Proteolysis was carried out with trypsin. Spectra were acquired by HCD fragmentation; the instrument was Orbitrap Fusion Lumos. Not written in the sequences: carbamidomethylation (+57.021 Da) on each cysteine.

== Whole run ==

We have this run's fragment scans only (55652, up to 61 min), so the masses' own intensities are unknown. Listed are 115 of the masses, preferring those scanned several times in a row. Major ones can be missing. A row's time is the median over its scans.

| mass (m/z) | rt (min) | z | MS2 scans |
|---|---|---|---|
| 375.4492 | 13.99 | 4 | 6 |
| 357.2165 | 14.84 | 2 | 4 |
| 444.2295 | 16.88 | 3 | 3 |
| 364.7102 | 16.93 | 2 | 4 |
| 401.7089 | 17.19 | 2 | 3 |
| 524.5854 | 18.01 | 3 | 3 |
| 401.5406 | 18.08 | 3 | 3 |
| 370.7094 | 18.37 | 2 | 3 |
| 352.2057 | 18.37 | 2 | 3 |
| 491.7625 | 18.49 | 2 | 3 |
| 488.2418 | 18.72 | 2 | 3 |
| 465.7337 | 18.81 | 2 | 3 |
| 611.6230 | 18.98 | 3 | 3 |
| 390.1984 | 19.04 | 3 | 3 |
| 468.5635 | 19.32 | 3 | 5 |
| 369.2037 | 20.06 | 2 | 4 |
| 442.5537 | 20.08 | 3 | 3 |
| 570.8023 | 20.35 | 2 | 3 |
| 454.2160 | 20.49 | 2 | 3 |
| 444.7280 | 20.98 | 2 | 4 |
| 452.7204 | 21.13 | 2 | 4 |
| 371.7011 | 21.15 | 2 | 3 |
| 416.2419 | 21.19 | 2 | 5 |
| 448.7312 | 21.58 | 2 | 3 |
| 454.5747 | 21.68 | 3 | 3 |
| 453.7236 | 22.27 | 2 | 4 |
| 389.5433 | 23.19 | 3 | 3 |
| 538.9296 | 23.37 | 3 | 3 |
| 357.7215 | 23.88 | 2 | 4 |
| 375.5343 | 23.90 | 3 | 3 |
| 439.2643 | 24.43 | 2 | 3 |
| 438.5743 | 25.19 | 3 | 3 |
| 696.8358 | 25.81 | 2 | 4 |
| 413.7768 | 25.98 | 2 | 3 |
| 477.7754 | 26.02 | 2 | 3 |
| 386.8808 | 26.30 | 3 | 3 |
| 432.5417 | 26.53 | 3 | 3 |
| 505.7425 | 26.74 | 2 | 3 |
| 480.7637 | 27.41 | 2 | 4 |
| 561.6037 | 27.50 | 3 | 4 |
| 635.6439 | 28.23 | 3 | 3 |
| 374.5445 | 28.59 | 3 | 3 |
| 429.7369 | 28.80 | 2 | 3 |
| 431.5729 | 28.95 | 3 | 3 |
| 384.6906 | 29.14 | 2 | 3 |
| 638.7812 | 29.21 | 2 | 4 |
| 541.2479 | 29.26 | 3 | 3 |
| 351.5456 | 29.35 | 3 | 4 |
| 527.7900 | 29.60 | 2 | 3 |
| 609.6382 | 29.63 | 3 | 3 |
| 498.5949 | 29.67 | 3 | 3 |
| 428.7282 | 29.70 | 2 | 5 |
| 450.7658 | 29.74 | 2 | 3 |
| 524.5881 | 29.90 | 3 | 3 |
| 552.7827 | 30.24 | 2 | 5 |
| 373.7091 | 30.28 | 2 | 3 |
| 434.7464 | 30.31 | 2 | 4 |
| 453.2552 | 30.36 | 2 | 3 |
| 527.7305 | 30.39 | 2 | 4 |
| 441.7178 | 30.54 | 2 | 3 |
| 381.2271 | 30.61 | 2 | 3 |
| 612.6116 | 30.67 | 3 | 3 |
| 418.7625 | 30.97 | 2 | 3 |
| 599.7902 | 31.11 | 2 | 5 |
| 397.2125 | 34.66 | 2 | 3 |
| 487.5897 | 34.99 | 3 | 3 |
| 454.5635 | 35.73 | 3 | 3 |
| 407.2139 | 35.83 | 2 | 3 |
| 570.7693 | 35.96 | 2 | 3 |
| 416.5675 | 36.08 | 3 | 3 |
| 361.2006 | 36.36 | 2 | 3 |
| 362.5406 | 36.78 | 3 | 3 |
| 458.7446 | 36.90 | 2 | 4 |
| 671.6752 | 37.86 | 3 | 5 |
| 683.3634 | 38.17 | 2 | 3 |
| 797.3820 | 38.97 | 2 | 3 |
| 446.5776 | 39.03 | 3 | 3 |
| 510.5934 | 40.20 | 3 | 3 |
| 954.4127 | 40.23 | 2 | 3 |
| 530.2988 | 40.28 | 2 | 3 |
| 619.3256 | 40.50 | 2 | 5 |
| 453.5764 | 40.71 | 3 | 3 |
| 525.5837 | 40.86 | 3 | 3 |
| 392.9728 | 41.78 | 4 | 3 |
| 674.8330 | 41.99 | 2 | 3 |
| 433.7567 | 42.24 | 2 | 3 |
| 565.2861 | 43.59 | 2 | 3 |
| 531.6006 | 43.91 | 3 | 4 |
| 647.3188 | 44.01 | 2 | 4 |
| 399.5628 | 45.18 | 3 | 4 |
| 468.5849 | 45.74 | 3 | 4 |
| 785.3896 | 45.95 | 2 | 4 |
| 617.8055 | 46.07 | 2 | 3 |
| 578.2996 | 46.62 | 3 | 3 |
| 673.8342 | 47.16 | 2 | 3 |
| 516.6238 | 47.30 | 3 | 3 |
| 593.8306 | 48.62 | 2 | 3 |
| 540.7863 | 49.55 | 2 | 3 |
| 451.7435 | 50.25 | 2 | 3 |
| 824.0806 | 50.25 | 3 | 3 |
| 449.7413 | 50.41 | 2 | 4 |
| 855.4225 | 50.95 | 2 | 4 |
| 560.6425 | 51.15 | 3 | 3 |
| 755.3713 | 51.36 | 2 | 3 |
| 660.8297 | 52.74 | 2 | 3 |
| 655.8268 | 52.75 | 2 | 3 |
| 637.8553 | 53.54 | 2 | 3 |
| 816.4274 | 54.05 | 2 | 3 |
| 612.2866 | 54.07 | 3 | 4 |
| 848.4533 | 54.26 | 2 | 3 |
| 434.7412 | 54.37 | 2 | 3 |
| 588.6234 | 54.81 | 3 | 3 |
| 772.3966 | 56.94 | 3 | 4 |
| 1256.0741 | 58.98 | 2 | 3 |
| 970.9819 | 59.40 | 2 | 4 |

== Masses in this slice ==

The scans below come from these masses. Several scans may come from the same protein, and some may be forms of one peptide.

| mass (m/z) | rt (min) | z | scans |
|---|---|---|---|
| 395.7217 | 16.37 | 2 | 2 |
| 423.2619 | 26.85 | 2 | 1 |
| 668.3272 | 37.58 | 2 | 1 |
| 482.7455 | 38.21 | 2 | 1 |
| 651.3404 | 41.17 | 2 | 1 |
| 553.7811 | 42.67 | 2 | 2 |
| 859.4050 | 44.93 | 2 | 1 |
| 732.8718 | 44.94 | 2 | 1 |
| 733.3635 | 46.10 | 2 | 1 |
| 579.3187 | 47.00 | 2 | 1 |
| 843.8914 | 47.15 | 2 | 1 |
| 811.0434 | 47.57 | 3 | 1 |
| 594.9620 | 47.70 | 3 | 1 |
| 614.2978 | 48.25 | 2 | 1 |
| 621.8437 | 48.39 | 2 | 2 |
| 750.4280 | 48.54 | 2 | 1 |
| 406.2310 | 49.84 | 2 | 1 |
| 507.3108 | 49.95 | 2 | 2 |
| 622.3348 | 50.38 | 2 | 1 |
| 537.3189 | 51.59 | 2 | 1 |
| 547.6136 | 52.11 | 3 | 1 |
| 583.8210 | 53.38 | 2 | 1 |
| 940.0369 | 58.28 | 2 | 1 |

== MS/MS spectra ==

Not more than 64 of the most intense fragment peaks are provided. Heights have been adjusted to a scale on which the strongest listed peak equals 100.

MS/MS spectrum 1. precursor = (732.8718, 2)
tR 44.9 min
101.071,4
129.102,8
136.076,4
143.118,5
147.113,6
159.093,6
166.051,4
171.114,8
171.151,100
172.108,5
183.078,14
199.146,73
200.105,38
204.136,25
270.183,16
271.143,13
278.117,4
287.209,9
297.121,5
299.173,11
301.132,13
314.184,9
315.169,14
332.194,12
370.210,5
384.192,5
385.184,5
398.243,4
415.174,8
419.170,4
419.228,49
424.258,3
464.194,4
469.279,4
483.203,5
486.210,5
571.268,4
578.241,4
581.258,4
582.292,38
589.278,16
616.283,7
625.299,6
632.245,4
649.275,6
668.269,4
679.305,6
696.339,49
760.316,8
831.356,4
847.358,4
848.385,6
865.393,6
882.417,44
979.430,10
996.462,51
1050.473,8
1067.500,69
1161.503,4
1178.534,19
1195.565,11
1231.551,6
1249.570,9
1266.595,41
Ion assignments: 101.071 [Imm-Q], 129.102 [y1-H2O], 136.076 [Imm-Y], 143.118 [int(VA-CO)], 147.113 [y1], 159.093 [Imm-W], 171.114 [int(VA)], 171.151 [a2], 172.108 [int(AQ-CO)], 199.146 [b2], 200.105 [int(AQ)], 204.136 [y2], 270.183 [b3], 271.143 [int(AQA)], 278.117 [int(NY)], 299.173 [int(VAQ)], 301.132 [int(NW)], 314.184 [y3-H2O], 315.169 [y3-NH3], 332.194 [y3], 370.210 [int(VAQA)], 385.184 [int(AQAN)], 398.243 [b4], 415.174 [int(NWN)], 419.228 [y4], 464.194 [int(WNY)], 469.279 [b5], 486.210 [int(ANWN)], 578.241 [int(NWNY)], 582.292 [y5], 589.278 [y10-H2O++], 679.305 [y6-NH3], 696.339 [y6], 865.393 [y7-NH3], 882.417 [y7], 979.430 [y8-NH3], 996.462 [y8], 1050.473 [y9-NH3], 1067.500 [y9], 1178.534 [y10-NH3], 1195.565 [y10], 1249.570 [y11-NH3], 1266.595 [y11]
Best hit: VVAQANWNYSQGK (very strong, 99%)

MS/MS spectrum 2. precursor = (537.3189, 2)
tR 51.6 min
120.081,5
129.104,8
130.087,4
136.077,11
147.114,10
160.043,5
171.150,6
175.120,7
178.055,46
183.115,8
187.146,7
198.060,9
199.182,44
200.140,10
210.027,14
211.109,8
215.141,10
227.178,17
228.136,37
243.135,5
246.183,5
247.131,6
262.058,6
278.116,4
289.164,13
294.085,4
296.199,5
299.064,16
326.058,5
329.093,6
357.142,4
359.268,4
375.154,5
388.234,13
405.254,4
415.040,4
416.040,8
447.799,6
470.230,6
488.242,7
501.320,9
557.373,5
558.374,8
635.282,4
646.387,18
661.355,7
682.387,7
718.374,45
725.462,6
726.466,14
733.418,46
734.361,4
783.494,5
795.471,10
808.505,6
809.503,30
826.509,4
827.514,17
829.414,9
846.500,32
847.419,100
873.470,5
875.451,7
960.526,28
Ion assignments: 129.104 [y1-H2O], 130.087 [y1-NH3], 147.114 [y1], 200.140 [a2], 211.109 [b2-NH3], 228.136 [b2], 246.183 [y2], 359.268 [y3], 375.154 [int(SGTE)], 646.387 [y6], 733.418 [y7], 846.500 [y8]
Best hit: INISGTEIVK (very strong, 99%)
Likely also present: LLEGCLVGGR, charge 2, m/z 537.30; its peaks: 175.120 [y1], 227.178 [b2], 289.164 [y3], 388.234 [y4], 501.320 [y5], 661.355 [y6], 718.374 [y7], 847.419 [y8]

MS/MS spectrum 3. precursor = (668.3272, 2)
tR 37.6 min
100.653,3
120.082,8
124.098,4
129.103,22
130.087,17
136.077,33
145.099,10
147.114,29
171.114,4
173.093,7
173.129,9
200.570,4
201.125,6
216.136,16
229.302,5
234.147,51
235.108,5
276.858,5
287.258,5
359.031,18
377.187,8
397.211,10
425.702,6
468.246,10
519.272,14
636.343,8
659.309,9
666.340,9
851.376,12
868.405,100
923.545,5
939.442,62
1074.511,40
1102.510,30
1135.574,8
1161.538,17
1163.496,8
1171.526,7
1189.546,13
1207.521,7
Ion assignments: 120.082 [Imm-F], 129.103 [y1-H2O], 130.087 [y1-NH3], 136.077 [Imm-Y], 147.114 [y1], 216.136 [y2-H2O], 234.147 [y2], 235.108 [int(AY)], 377.187 [b6++], 397.211 [y3], 425.702 [b7-H2O++], 468.246 [y4], 519.272 [b4], 666.340 [b5], 851.376 [b7-NH3], 868.405 [b7], 939.442 [b8], 1074.511 [a9], 1102.510 [b9], 1161.538 [y10-H2O], 1171.526 [b10-H2O], 1189.546 [b10]
Best hit: RAYQFSDAYSK (very strong, 99%)

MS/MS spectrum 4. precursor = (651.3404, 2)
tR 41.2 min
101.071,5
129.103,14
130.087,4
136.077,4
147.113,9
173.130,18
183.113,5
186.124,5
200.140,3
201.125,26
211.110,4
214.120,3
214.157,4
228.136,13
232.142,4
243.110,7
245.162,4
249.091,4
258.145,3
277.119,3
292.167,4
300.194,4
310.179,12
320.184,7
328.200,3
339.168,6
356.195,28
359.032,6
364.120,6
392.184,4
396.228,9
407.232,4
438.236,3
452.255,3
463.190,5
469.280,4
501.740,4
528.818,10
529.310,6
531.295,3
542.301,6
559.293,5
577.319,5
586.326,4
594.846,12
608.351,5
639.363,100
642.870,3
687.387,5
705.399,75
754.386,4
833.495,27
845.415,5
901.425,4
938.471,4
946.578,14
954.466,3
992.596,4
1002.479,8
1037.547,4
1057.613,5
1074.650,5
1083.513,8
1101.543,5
Ion assignments: 173.130 [a2], 183.113 [b2-H2O], 201.125 [b2], 232.142 [y2], 300.194 [b3], 320.184 [y6++], 364.120 [int(TM(ox)D)], 463.190 [int(VTM(ox)D)], 501.740 [y9++], 542.301 [y5], 639.363 [y6], 754.386 [y7], 901.425 [y8], 938.471 [y9-CH4SO], 1002.479 [y9], 1037.547 [y10-CH4SO], 1101.543 [y10]
Best hit: TVVTM(ox)DPPNVGR (strong, 90%)

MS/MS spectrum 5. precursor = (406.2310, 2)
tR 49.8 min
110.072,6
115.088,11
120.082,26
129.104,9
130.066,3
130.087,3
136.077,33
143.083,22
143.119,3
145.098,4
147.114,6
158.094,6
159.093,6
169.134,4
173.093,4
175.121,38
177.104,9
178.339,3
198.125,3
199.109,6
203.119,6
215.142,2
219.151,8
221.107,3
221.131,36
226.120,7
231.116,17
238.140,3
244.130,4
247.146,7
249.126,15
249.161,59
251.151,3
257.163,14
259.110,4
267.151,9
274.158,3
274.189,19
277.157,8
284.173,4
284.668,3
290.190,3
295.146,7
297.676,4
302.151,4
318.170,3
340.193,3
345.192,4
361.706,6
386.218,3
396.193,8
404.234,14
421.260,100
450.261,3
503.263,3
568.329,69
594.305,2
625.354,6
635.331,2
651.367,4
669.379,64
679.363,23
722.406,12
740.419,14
Ion assignments: 115.088 [a2], 120.082 [Imm-F], 143.083 [b2], 145.098 [int(AT-CO)], 158.094 [y1-NH3], 173.093 [int(AT)], 175.121 [y1], 219.151 [int(FV-CO)], 221.131 [int(TF-CO)], 226.120 [b3-H2O], 231.116 [int(TF-H2O)], 244.130 [b3], 247.146 [int(FV)], 249.126 [int(TF)], 257.163 [y2-NH3], 267.151 [int(FF-CO)], 274.189 [y2], 284.668 [y4++], 295.146 [int(FF)], 361.706 [y6-H2O++], 396.193 [int(TFF)], 404.234 [y3-NH3], 421.260 [y3], 568.329 [y4], 651.367 [y5-H2O], 669.379 [y5], 722.406 [y6-H2O], 740.419 [y6]
Best hit: AATFFVR (very strong, 99%)

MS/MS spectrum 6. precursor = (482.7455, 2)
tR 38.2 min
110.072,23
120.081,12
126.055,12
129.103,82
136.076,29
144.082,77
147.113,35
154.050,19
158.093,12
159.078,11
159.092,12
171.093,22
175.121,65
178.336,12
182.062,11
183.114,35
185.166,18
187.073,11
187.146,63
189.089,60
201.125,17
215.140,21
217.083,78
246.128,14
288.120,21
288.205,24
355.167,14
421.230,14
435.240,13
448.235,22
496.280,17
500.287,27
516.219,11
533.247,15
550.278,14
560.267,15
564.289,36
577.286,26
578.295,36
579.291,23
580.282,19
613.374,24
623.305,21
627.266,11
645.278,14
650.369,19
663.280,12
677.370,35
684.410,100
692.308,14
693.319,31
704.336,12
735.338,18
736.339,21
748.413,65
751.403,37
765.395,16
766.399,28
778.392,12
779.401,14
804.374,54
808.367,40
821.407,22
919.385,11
Ion assignments: 158.093 [y1-NH3], 175.121 [y1], 189.089 [a2], 217.083 [b2], 288.120 [b3], 288.205 [y2], 435.240 [y3], 500.287 [y4-CH4SO], 564.289 [y4], 613.374 [y5-CH4SO], 677.370 [y5], 684.410 [y6-CH4SO], 748.413 [y6]
Best hit: SEALEM(ox)IR (very strong, 99%)

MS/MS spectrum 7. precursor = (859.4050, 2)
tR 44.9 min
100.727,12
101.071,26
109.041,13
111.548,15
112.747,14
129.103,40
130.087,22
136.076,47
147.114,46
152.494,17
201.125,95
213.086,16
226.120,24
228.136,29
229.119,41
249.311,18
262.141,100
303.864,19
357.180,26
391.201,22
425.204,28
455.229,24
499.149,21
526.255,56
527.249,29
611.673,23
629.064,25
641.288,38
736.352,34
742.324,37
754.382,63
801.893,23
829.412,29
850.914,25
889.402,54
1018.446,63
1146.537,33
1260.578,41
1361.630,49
Ion assignments: 101.071 [Imm-Q], 129.103 [y1-H2O], 130.087 [y1-NH3], 136.076 [Imm-Y], 147.114 [y1], 201.125 [a2], 229.119 [b2], 262.141 [y2], 357.180 [b3], 425.204 [y3], 526.255 [y4], 641.288 [y5], 736.352 [y12-H2O++], 742.324 [y6], 801.893 [y13++], 829.412 [b7], 889.402 [y7], 1018.446 [y8], 1146.537 [y9], 1260.578 [y10], 1361.630 [y11]
Best hit: DLQTNKEFTDTYDK (very strong, 99%)

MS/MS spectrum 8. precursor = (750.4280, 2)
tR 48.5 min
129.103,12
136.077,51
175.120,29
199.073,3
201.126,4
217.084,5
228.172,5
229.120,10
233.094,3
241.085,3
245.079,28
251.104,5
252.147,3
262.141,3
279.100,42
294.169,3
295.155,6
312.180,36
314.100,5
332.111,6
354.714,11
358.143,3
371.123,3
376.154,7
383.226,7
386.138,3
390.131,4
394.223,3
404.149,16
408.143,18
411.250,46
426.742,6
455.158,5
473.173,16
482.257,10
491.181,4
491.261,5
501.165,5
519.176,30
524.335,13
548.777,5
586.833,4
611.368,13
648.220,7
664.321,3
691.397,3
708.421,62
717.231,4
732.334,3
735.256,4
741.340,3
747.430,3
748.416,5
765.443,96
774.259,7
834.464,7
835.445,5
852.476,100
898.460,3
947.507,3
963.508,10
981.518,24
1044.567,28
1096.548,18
Ion assignments: 129.103 [y1-H2O], 201.126 [a2], 229.120 [b2], 262.141 [y2], 586.833 [y11++], 664.321 [y6], 947.507 [y9], 1044.567 [y10]
Best hit: EVVKPGILSSEVDK (strong, 90%)

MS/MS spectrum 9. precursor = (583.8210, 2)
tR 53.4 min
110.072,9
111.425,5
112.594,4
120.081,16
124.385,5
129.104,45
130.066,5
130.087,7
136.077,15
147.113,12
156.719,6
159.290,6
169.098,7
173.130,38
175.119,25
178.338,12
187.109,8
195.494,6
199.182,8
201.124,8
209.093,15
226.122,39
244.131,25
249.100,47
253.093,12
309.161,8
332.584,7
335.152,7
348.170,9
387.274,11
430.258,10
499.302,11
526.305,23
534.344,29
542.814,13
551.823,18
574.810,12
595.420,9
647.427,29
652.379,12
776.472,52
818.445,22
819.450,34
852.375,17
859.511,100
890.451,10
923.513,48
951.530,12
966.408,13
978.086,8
Ion assignments: 120.081 [Imm-F], 175.119 [y1], 226.122 [b2-H2O], 244.131 [b2], 387.274 [y3], 526.305 [y8++], 534.344 [y4], 551.823 [precursor-CH4SO++], 574.810 [precursor-H2O++], 647.427 [y5], 776.472 [y6], 859.511 [y7-CH4SO], 923.513 [y7]
Best hit: DKM(ox)ELFLVR (very strong, 99%)

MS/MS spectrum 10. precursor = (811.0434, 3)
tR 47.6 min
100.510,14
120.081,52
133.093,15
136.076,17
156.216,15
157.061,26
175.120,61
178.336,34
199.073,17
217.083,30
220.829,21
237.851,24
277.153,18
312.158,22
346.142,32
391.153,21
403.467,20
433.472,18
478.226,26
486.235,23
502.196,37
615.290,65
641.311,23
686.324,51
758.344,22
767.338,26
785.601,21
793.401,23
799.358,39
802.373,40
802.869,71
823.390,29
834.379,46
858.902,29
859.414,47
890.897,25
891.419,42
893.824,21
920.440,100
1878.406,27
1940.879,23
Ion assignments: 120.081 [Imm-F], 175.120 [y1], 199.073 [b2-H2O], 217.083 [b2], 346.142 [b3-H2O], 478.226 [y4], 615.290 [y5], 686.324 [y6], 802.373 [y16-CH4SO++], 802.869 [y16-CH4SO++ isotope], 823.390 [y7], 834.379 [y16++], 890.897 [y17++], 920.440 [y8]
Best hit: ESFSSIIASGPNSSM(ox)PHAHTSDR (strong, 90%)

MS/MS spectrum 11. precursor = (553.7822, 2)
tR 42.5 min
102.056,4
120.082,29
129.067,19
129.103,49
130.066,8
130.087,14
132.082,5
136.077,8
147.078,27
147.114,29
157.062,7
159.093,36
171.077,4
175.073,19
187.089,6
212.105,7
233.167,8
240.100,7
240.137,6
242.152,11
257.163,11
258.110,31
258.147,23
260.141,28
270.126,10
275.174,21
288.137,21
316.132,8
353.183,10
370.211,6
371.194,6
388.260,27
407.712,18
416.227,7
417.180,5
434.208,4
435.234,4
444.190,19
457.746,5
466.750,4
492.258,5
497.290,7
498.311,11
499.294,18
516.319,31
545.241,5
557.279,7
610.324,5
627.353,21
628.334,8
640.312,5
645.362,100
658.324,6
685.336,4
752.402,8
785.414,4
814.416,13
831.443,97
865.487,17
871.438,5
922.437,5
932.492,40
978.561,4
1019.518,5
Ion assignments: 102.056 [Imm-E], 129.103 [y1-H2O], 130.087 [y1-NH3], 147.078 [a2], 147.114 [y1], 157.062 [b2-H2O], 159.093 [Imm-W], 175.073 [b2], 242.152 [int(QL)], 257.163 [y2-H2O], 258.110 [b3-H2O], 258.147 [y2-NH3], 260.141 [int(TW-CO)], 270.126 [int(TW-H2O)], 275.174 [y2], 288.137 [int(TW)], 316.132 [int(WE)], 353.183 [int(EQL-H2O)], 370.211 [int(QLQ)], 371.194 [int(EQL)], 388.260 [y3], 407.712 [y6-NH3++], 416.227 [y6++], 417.180 [int(TWE)], 444.190 [b4-H2O], 457.746 [y7-H2O++], 466.750 [y7++], 498.311 [y4-H2O], 499.294 [y4-NH3], 516.319 [y4], 545.241 [int(TWEQ)], 557.279 [int(WEQL)], 627.353 [y5-H2O], 628.334 [y5-NH3], 645.362 [y5], 814.416 [y6-NH3], 831.443 [y6], 932.492 [y7], 1019.518 [y8]
Best hit: SSTWEQLQK (very strong, 99%)

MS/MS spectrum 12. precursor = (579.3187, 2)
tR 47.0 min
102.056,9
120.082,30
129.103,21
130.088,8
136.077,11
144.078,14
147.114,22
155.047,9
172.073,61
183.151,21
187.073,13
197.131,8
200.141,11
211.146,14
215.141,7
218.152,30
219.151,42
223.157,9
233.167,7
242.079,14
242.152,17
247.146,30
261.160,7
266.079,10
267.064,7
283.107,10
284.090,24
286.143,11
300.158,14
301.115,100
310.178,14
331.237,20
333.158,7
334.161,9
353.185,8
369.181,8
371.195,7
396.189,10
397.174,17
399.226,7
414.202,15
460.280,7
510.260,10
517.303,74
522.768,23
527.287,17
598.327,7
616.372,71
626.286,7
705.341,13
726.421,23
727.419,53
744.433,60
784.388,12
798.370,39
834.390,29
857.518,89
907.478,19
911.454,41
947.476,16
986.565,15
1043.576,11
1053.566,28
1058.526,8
Ion assignments: 102.056 [Imm-E], 129.103 [y1-H2O], 130.088 [y1-NH3], 144.078 [a2], 147.114 [y1], 155.047 [b2-NH3], 172.073 [b2], 187.073 [int(GE)], 200.141 [y2-H2O], 218.152 [y2], 242.152 [int(IQ)], 283.107 [b3-H2O], 284.090 [b3-NH3], 286.143 [int(VGE)], 300.158 [int(GEI)], 301.115 [b3], 331.237 [y3], 353.185 [int(EIQ-H2O)], 371.195 [int(EIQ)], 396.189 [b4-H2O], 397.174 [b4-NH3], 399.226 [int(VGEI)], 414.202 [b4], 460.280 [y4], 517.303 [y5], 616.372 [y6], 726.421 [y7-H2O], 744.433 [y7], 857.518 [y8], 986.565 [y9], 1043.576 [y10]
Best hit: NGEIQVGEIAK (very strong, 99%)

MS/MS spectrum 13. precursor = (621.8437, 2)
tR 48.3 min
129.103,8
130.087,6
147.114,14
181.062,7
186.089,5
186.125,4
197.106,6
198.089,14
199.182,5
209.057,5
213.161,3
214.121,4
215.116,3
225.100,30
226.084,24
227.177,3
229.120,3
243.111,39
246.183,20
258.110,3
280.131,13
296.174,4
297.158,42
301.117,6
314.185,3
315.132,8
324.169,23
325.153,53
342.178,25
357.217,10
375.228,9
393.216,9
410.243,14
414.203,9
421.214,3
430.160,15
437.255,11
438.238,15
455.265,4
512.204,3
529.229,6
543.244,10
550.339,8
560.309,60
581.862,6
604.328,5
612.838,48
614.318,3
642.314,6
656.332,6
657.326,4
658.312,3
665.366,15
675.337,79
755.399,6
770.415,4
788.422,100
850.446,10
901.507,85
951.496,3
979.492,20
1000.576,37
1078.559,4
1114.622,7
Ion assignments: 129.103 [y1-H2O], 130.087 [y1-NH3], 147.114 [y1], 186.089 [int(GQ)], 186.125 [int(NV-CO)], 199.182 [int(LL-CO)], 213.161 [int(VL)], 214.121 [int(NV)], 215.116 [a2], 225.100 [b2-H2O], 226.084 [b2-NH3], 227.177 [int(LL)], 229.120 [int(LD)], 243.111 [b2], 246.183 [y2], 258.110 [int(QE)], 301.117 [int(DGQ)], 314.185 [a3], 315.132 [int(GQE)], 324.169 [b3-H2O], 325.153 [b3-NH3], 342.178 [b3], 357.217 [y3-H2O], 375.228 [y3], 414.203 [int(LDGQ)], 430.160 [int(DGQE)], 437.255 [b4-H2O], 438.238 [b4-NH3], 455.265 [b4], 550.339 [b5-H2O], 560.309 [y5], 612.838 [precursor-H2O++], 657.326 [y6-H2O], 658.312 [y6-NH3], 665.366 [b6-H2O], 675.337 [y6], 770.415 [y7-H2O], 788.422 [y7], 850.446 [b8-H2O], 901.507 [y8], 979.492 [b9-H2O], 1000.576 [y9], 1078.559 [b10-H2O], 1114.622 [y10]
Best hit: QNVLLDGQEVK (very strong, 99%)

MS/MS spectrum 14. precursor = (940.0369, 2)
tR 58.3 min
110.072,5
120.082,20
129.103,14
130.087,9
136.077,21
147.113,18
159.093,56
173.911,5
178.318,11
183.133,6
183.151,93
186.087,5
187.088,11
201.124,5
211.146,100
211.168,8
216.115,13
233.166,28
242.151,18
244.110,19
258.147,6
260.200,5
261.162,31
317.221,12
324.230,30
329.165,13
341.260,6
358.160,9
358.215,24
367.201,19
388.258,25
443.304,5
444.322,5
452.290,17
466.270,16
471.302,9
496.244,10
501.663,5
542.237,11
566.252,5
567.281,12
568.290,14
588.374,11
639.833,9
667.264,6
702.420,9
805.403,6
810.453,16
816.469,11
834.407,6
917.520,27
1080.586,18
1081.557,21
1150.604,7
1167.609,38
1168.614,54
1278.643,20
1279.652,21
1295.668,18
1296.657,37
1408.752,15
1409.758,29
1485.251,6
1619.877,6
Ion assignments: 120.082 [Imm-F], 129.103 [y1-H2O], 130.087 [y1-NH3], 136.077 [Imm-Y], 147.113 [y1], 233.166 [a2], 242.151 [int(IAG)], 260.200 [y2], 261.162 [b2], 317.221 [y3], 324.230 [int(PII)], 358.215 [b3], 388.258 [y4], 443.304 [a4], 452.290 [int(PIIQ)], 471.302 [b4], 588.374 [y6], 702.420 [y7], 816.469 [y8], 917.520 [y9], 1080.586 [y10], 1167.609 [y11], 1168.614 [y11 isotope], 1278.643 [y12-NH3], 1279.652 [y12-NH3 isotope], 1295.668 [y12], 1408.752 [y13]
Best hit: LFPIIQSYTNNSIAGLK (strong, 90%)

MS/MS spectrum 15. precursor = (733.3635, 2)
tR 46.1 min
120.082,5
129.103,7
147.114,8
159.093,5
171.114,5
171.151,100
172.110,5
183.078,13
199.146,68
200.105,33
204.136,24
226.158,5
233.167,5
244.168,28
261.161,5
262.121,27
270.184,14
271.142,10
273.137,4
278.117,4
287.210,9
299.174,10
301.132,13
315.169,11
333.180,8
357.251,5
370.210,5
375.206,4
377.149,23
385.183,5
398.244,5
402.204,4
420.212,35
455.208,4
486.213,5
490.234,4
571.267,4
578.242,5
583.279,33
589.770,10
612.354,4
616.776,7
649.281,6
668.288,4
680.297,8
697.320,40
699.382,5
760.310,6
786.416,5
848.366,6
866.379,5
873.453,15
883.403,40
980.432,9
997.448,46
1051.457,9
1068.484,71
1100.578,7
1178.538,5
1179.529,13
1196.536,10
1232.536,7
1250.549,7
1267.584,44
Compared with scan 1, this peptide measures about 0.98 Da heavier. Shared peaks include that scan's b2, b3, b4, y1 and y2. Moved by the same mass: scan 1's y3 to 333.180, y4 to 420.212, y5 to 583.279, y6 to 697.320, y7 to 883.403.
Ion assignments: 129.103 [y1-H2O], 147.114 [y1], 159.093 [Imm-W], 171.114 [int(VA)], 171.151 [a2], 172.110 [int(AQ-CO)], 199.146 [b2], 200.105 [int(AQ)], 204.136 [y2], 270.184 [b3], 271.142 [int(AQA)], 273.137 [int(NW-CO)], 278.117 [int(NY)], 299.174 [int(VAQ)], 301.132 [int(NW)], 315.169 [y3-H2O], 333.180 [y3], 370.210 [int(VAQA)], 398.244 [b4], 402.204 [y4-H2O], 420.212 [y4], 486.213 [int(ANWN)], 578.242 [int(NWNY)], 583.279 [y5], 589.770 [y10-H2O++], 680.297 [y6-NH3], 697.320 [y6], 866.379 [y7-NH3], 883.403 [y7], 997.448 [y8], 1051.457 [y9-NH3], 1068.484 [y9], 1178.538 [y10-H2O], 1196.536 [y10], 1250.549 [y11-NH3], 1267.584 [y11]
Best hit: VVAQANWNYSQ(deam)GK (very strong, 99%)

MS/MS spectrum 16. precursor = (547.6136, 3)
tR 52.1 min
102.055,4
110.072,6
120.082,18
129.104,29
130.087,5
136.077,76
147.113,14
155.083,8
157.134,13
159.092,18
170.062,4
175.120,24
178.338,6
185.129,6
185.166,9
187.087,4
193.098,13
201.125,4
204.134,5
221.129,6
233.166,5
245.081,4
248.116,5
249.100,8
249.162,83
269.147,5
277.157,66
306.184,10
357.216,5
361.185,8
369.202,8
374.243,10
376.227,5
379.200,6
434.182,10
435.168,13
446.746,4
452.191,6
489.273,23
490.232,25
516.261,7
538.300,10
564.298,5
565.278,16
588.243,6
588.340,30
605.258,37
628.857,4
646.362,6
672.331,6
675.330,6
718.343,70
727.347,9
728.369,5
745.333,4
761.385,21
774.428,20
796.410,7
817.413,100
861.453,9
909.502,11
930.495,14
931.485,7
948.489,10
Ion assignments: 102.055 [Imm-E], 110.072 [Imm-H], 129.104 [y1-H2O], 130.087 [y1-NH3], 147.113 [y1], 159.092 [Imm-W], 248.116 [b2-H2O], 249.100 [b2-NH3], 357.216 [y3-NH3], 374.243 [y3], 379.200 [y6-NH3++], 434.182 [b4-H2O], 435.168 [b4-NH3], 452.191 [b4], 489.273 [y4], 565.278 [b5], 588.340 [y5], 675.330 [b6-H2O], 774.428 [y6], 861.453 [y7], 948.489 [y8]
Best hit: QHGELQSSWVDNLK (very strong, 99%)

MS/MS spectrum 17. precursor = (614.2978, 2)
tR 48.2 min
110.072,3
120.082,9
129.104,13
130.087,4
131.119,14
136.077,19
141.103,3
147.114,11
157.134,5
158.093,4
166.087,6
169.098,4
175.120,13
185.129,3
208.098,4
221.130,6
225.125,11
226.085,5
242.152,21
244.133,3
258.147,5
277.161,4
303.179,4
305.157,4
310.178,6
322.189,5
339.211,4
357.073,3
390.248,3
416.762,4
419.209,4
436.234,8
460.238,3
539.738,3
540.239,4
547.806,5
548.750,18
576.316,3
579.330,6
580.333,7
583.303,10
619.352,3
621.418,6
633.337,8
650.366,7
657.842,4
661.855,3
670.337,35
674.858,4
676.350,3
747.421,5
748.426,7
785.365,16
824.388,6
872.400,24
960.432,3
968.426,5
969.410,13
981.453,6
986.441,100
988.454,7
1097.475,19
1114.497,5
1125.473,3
Ion assignments: 120.082 [Imm-F], 158.093 [y1-NH3], 175.120 [y1], 225.125 [b2-NH3], 242.152 [b2], 322.189 [y2], 419.209 [y3-NH3], 436.234 [y3], 548.750 [y9-H2O++], 583.303 [y4], 670.337 [y5], 785.365 [y6], 872.400 [y7], 968.426 [y8-H2O], 969.410 [y8-NH3], 986.441 [y8], 1097.475 [y9-NH3], 1114.497 [y9]
Best hit: IQNSDSFNFR (very strong, 99%)

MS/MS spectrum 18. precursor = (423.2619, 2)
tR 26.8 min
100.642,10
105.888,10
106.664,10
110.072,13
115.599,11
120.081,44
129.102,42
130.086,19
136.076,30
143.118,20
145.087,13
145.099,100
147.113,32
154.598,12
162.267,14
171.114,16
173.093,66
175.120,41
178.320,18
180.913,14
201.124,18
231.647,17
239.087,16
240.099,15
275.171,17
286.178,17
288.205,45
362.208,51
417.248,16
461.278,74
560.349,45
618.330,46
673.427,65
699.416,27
Ion assignments: 129.102 [y1-H2O], 130.086 [y1-NH3], 145.099 [a2], 147.113 [y1], 173.093 [b2], 275.171 [y2], 286.178 [b3], 362.208 [y3], 461.278 [y4], 560.349 [y5], 673.427 [y6], 699.416 [b7]
Best hit: TALVVSQK (very strong, 99%)

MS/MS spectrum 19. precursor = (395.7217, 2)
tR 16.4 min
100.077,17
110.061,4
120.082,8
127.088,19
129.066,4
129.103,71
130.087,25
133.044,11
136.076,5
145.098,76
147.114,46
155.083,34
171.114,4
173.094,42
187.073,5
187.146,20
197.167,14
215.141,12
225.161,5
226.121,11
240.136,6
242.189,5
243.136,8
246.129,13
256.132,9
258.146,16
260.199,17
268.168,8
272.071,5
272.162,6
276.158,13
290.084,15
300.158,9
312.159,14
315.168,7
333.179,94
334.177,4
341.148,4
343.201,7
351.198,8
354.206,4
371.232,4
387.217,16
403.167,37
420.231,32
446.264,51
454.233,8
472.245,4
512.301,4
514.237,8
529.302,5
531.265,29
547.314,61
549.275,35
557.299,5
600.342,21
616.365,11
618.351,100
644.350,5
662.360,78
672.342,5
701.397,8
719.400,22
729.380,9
Ion assignments: 129.103 [y1-H2O], 130.087 [y1-NH3], 145.098 [a2], 147.114 [y1], 155.083 [b2-H2O], 171.114 [int(IG)], 173.094 [b2], 187.073 [int(GE)], 187.146 [int(TI-CO)], 215.141 [int(TI)], 226.121 [b3-H2O], 258.146 [y2-H2O], 272.162 [int(TIG)], 276.158 [y2], 300.158 [int(IGE)], 315.168 [y3-H2O], 333.179 [y3], 343.201 [int(ATIG)], 351.198 [y7-H2O++], 446.264 [y4], 529.302 [y5-H2O], 547.314 [y5], 600.342 [y6-H2O], 618.351 [y6], 719.400 [y7]
Best hit: ATATIGEK (very strong, 99%)

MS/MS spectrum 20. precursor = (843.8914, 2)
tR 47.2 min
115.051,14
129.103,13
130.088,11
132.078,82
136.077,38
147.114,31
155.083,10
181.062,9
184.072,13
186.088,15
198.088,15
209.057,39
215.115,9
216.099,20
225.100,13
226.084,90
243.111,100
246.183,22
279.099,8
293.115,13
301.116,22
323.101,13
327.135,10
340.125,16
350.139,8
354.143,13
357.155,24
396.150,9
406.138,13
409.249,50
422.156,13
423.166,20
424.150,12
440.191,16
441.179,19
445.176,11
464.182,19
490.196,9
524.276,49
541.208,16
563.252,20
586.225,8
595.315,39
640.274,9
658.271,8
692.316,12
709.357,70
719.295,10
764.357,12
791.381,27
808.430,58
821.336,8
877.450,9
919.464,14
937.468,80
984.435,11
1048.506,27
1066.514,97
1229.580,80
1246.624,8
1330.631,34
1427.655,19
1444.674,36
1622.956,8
Ion assignments: 129.103 [y1-H2O], 130.088 [y1-NH3], 136.077 [Imm-Y], 147.114 [y1], 186.088 [int(NA)], 198.088 [int(NT-H2O)], 215.115 [a2], 216.099 [int(NT)], 225.100 [b2-H2O], 226.084 [b2-NH3], 243.111 [b2], 246.183 [y2], 279.099 [int(DY)], 293.115 [int(YE)], 301.116 [int(NAD)], 340.125 [b3-NH3], 350.139 [int(ADY)], 357.155 [b3], 409.249 [y3], 440.191 [b4-H2O], 441.179 [b4-NH3], 464.182 [int(NADY)], 524.276 [y4], 595.315 [y5], 709.357 [y6], 808.430 [y7], 919.464 [y8-H2O], 937.468 [y8], 1048.506 [y9-H2O], 1066.514 [y9], 1229.580 [y10], 1330.631 [y11], 1427.655 [y12-NH3], 1444.674 [y12]
Best hit: NQNTYEEVNADYVK (very strong, 99%)

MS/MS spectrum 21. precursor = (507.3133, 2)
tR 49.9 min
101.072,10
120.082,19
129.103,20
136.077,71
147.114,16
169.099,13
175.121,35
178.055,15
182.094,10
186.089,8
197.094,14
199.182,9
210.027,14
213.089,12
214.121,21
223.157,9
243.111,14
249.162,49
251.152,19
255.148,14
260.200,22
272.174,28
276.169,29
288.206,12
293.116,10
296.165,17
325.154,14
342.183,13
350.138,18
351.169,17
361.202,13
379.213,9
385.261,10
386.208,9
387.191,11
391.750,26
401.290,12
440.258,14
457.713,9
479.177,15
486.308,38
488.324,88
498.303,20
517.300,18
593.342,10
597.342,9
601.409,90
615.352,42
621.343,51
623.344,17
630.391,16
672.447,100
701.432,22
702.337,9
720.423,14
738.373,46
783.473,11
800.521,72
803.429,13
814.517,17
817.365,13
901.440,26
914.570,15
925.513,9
Ion assignments: 101.072 [Imm-Q], 175.121 [y1], 197.094 [b2-NH3], 214.121 [b2], 288.206 [y2], 325.154 [b3-NH3], 342.183 [b3], 391.750 [y7-H2O++], 401.290 [y3], 488.324 [y4], 498.303 [precursor-H2O++], 601.409 [y5], 672.447 [y6], 783.473 [y7-NH3]
Best hit: VNQAISIIR (very strong, 99%)

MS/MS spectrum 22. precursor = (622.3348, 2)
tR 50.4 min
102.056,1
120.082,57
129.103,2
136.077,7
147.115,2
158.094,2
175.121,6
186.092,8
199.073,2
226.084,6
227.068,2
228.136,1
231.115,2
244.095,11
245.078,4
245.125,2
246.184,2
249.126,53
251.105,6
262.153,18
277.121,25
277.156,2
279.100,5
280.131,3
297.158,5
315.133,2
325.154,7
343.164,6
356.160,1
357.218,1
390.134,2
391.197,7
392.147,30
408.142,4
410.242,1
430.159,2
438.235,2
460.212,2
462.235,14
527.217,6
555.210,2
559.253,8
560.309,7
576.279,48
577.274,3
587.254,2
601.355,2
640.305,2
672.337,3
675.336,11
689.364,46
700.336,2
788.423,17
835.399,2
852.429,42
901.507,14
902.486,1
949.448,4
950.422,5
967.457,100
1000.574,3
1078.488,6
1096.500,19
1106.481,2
Against scan 13, this peptide measures about 0.98 Da heavier. Recurring here: that scan's y1, y2, y5, y6, y7, y8 and y9. Moved by the same mass: that scan's b2 to 244.095, b3 to 343.164.
Ion assignments: 102.056 [Imm-E], 129.103 [y1-H2O], 147.115 [y1], 226.084 [b2-H2O], 227.068 [b2-NH3], 244.095 [b2], 246.184 [y2], 325.154 [b3-H2O], 343.164 [b3], 357.218 [y3-H2O], 438.235 [b4-H2O], 560.309 [y5], 675.336 [y6], 788.423 [y7], 901.507 [y8], 1000.574 [y9]
Best hit: QN(deam)VLLDGQEVK (weak, 55%); or Q(deam)NVLLDGQEVK (very weak, 35%)

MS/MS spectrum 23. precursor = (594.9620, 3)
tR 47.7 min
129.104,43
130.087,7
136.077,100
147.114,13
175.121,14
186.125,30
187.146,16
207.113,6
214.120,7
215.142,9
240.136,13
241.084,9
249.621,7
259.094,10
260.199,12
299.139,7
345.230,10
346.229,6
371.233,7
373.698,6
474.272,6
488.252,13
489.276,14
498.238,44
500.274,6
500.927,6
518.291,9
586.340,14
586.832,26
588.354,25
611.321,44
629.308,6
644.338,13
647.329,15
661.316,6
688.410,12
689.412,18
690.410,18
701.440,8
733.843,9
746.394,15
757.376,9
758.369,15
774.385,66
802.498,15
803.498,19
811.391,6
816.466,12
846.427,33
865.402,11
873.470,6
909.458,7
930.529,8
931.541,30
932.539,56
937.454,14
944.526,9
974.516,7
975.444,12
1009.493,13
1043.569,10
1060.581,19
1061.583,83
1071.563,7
Ion assignments: 129.104 [y1-H2O], 130.087 [y1-NH3], 136.077 [Imm-Y], 147.114 [y1], 249.621 [b4++], 260.199 [y2], 371.233 [y3-H2O], 498.238 [b4], 500.274 [y4-H2O], 518.291 [y4], 611.321 [b5], 647.329 [y5], 746.394 [a6], 757.376 [y6-H2O], 758.369 [y6-NH3], 774.385 [b6], 846.427 [y7], 909.458 [a7], 937.454 [b7], 1009.493 [y8]
Best hit: PREDIYYAQEEELK (very strong, 99%)

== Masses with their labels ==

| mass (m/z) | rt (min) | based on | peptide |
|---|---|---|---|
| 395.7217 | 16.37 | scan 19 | ATATIGEK |
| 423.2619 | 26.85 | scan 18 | TALVVSQK |
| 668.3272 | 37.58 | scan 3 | RAYQFSDAYSK |
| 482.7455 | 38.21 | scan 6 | SEALEM(ox)IR |
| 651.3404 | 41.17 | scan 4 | TVVTM(ox)DPPNVGR |
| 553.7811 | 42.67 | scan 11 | SSTWEQLQK |
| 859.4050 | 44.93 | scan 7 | DLQTNKEFTDTYDK |
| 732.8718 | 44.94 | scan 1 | VVAQANWNYSQGK |
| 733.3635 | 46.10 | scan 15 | VVAQANWNYSQ(deam)GK |
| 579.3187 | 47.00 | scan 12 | NGEIQVGEIAK |
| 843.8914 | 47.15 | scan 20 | NQNTYEEVNADYVK |
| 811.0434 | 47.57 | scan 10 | ESFSSIIASGPNSSM(ox)PHAHTSDR |
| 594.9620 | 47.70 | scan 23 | PREDIYYAQEEELK |
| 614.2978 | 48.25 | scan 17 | IQNSDSFNFR |
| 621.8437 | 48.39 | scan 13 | QNVLLDGQEVK |
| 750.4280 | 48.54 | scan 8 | EVVKPGILSSEVDK |
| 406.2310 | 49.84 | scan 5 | AATFFVR |
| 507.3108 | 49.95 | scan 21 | VNQAISIIR |
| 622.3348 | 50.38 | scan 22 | QN(deam)VLLDGQEVK (site uncertain) |
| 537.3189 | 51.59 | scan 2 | INISGTEIVK |
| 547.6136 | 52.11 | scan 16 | QHGELQSSWVDNLK |
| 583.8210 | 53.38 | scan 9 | DKM(ox)ELFLVR |
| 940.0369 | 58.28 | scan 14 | LFPIIQSYTNNSIAGLK |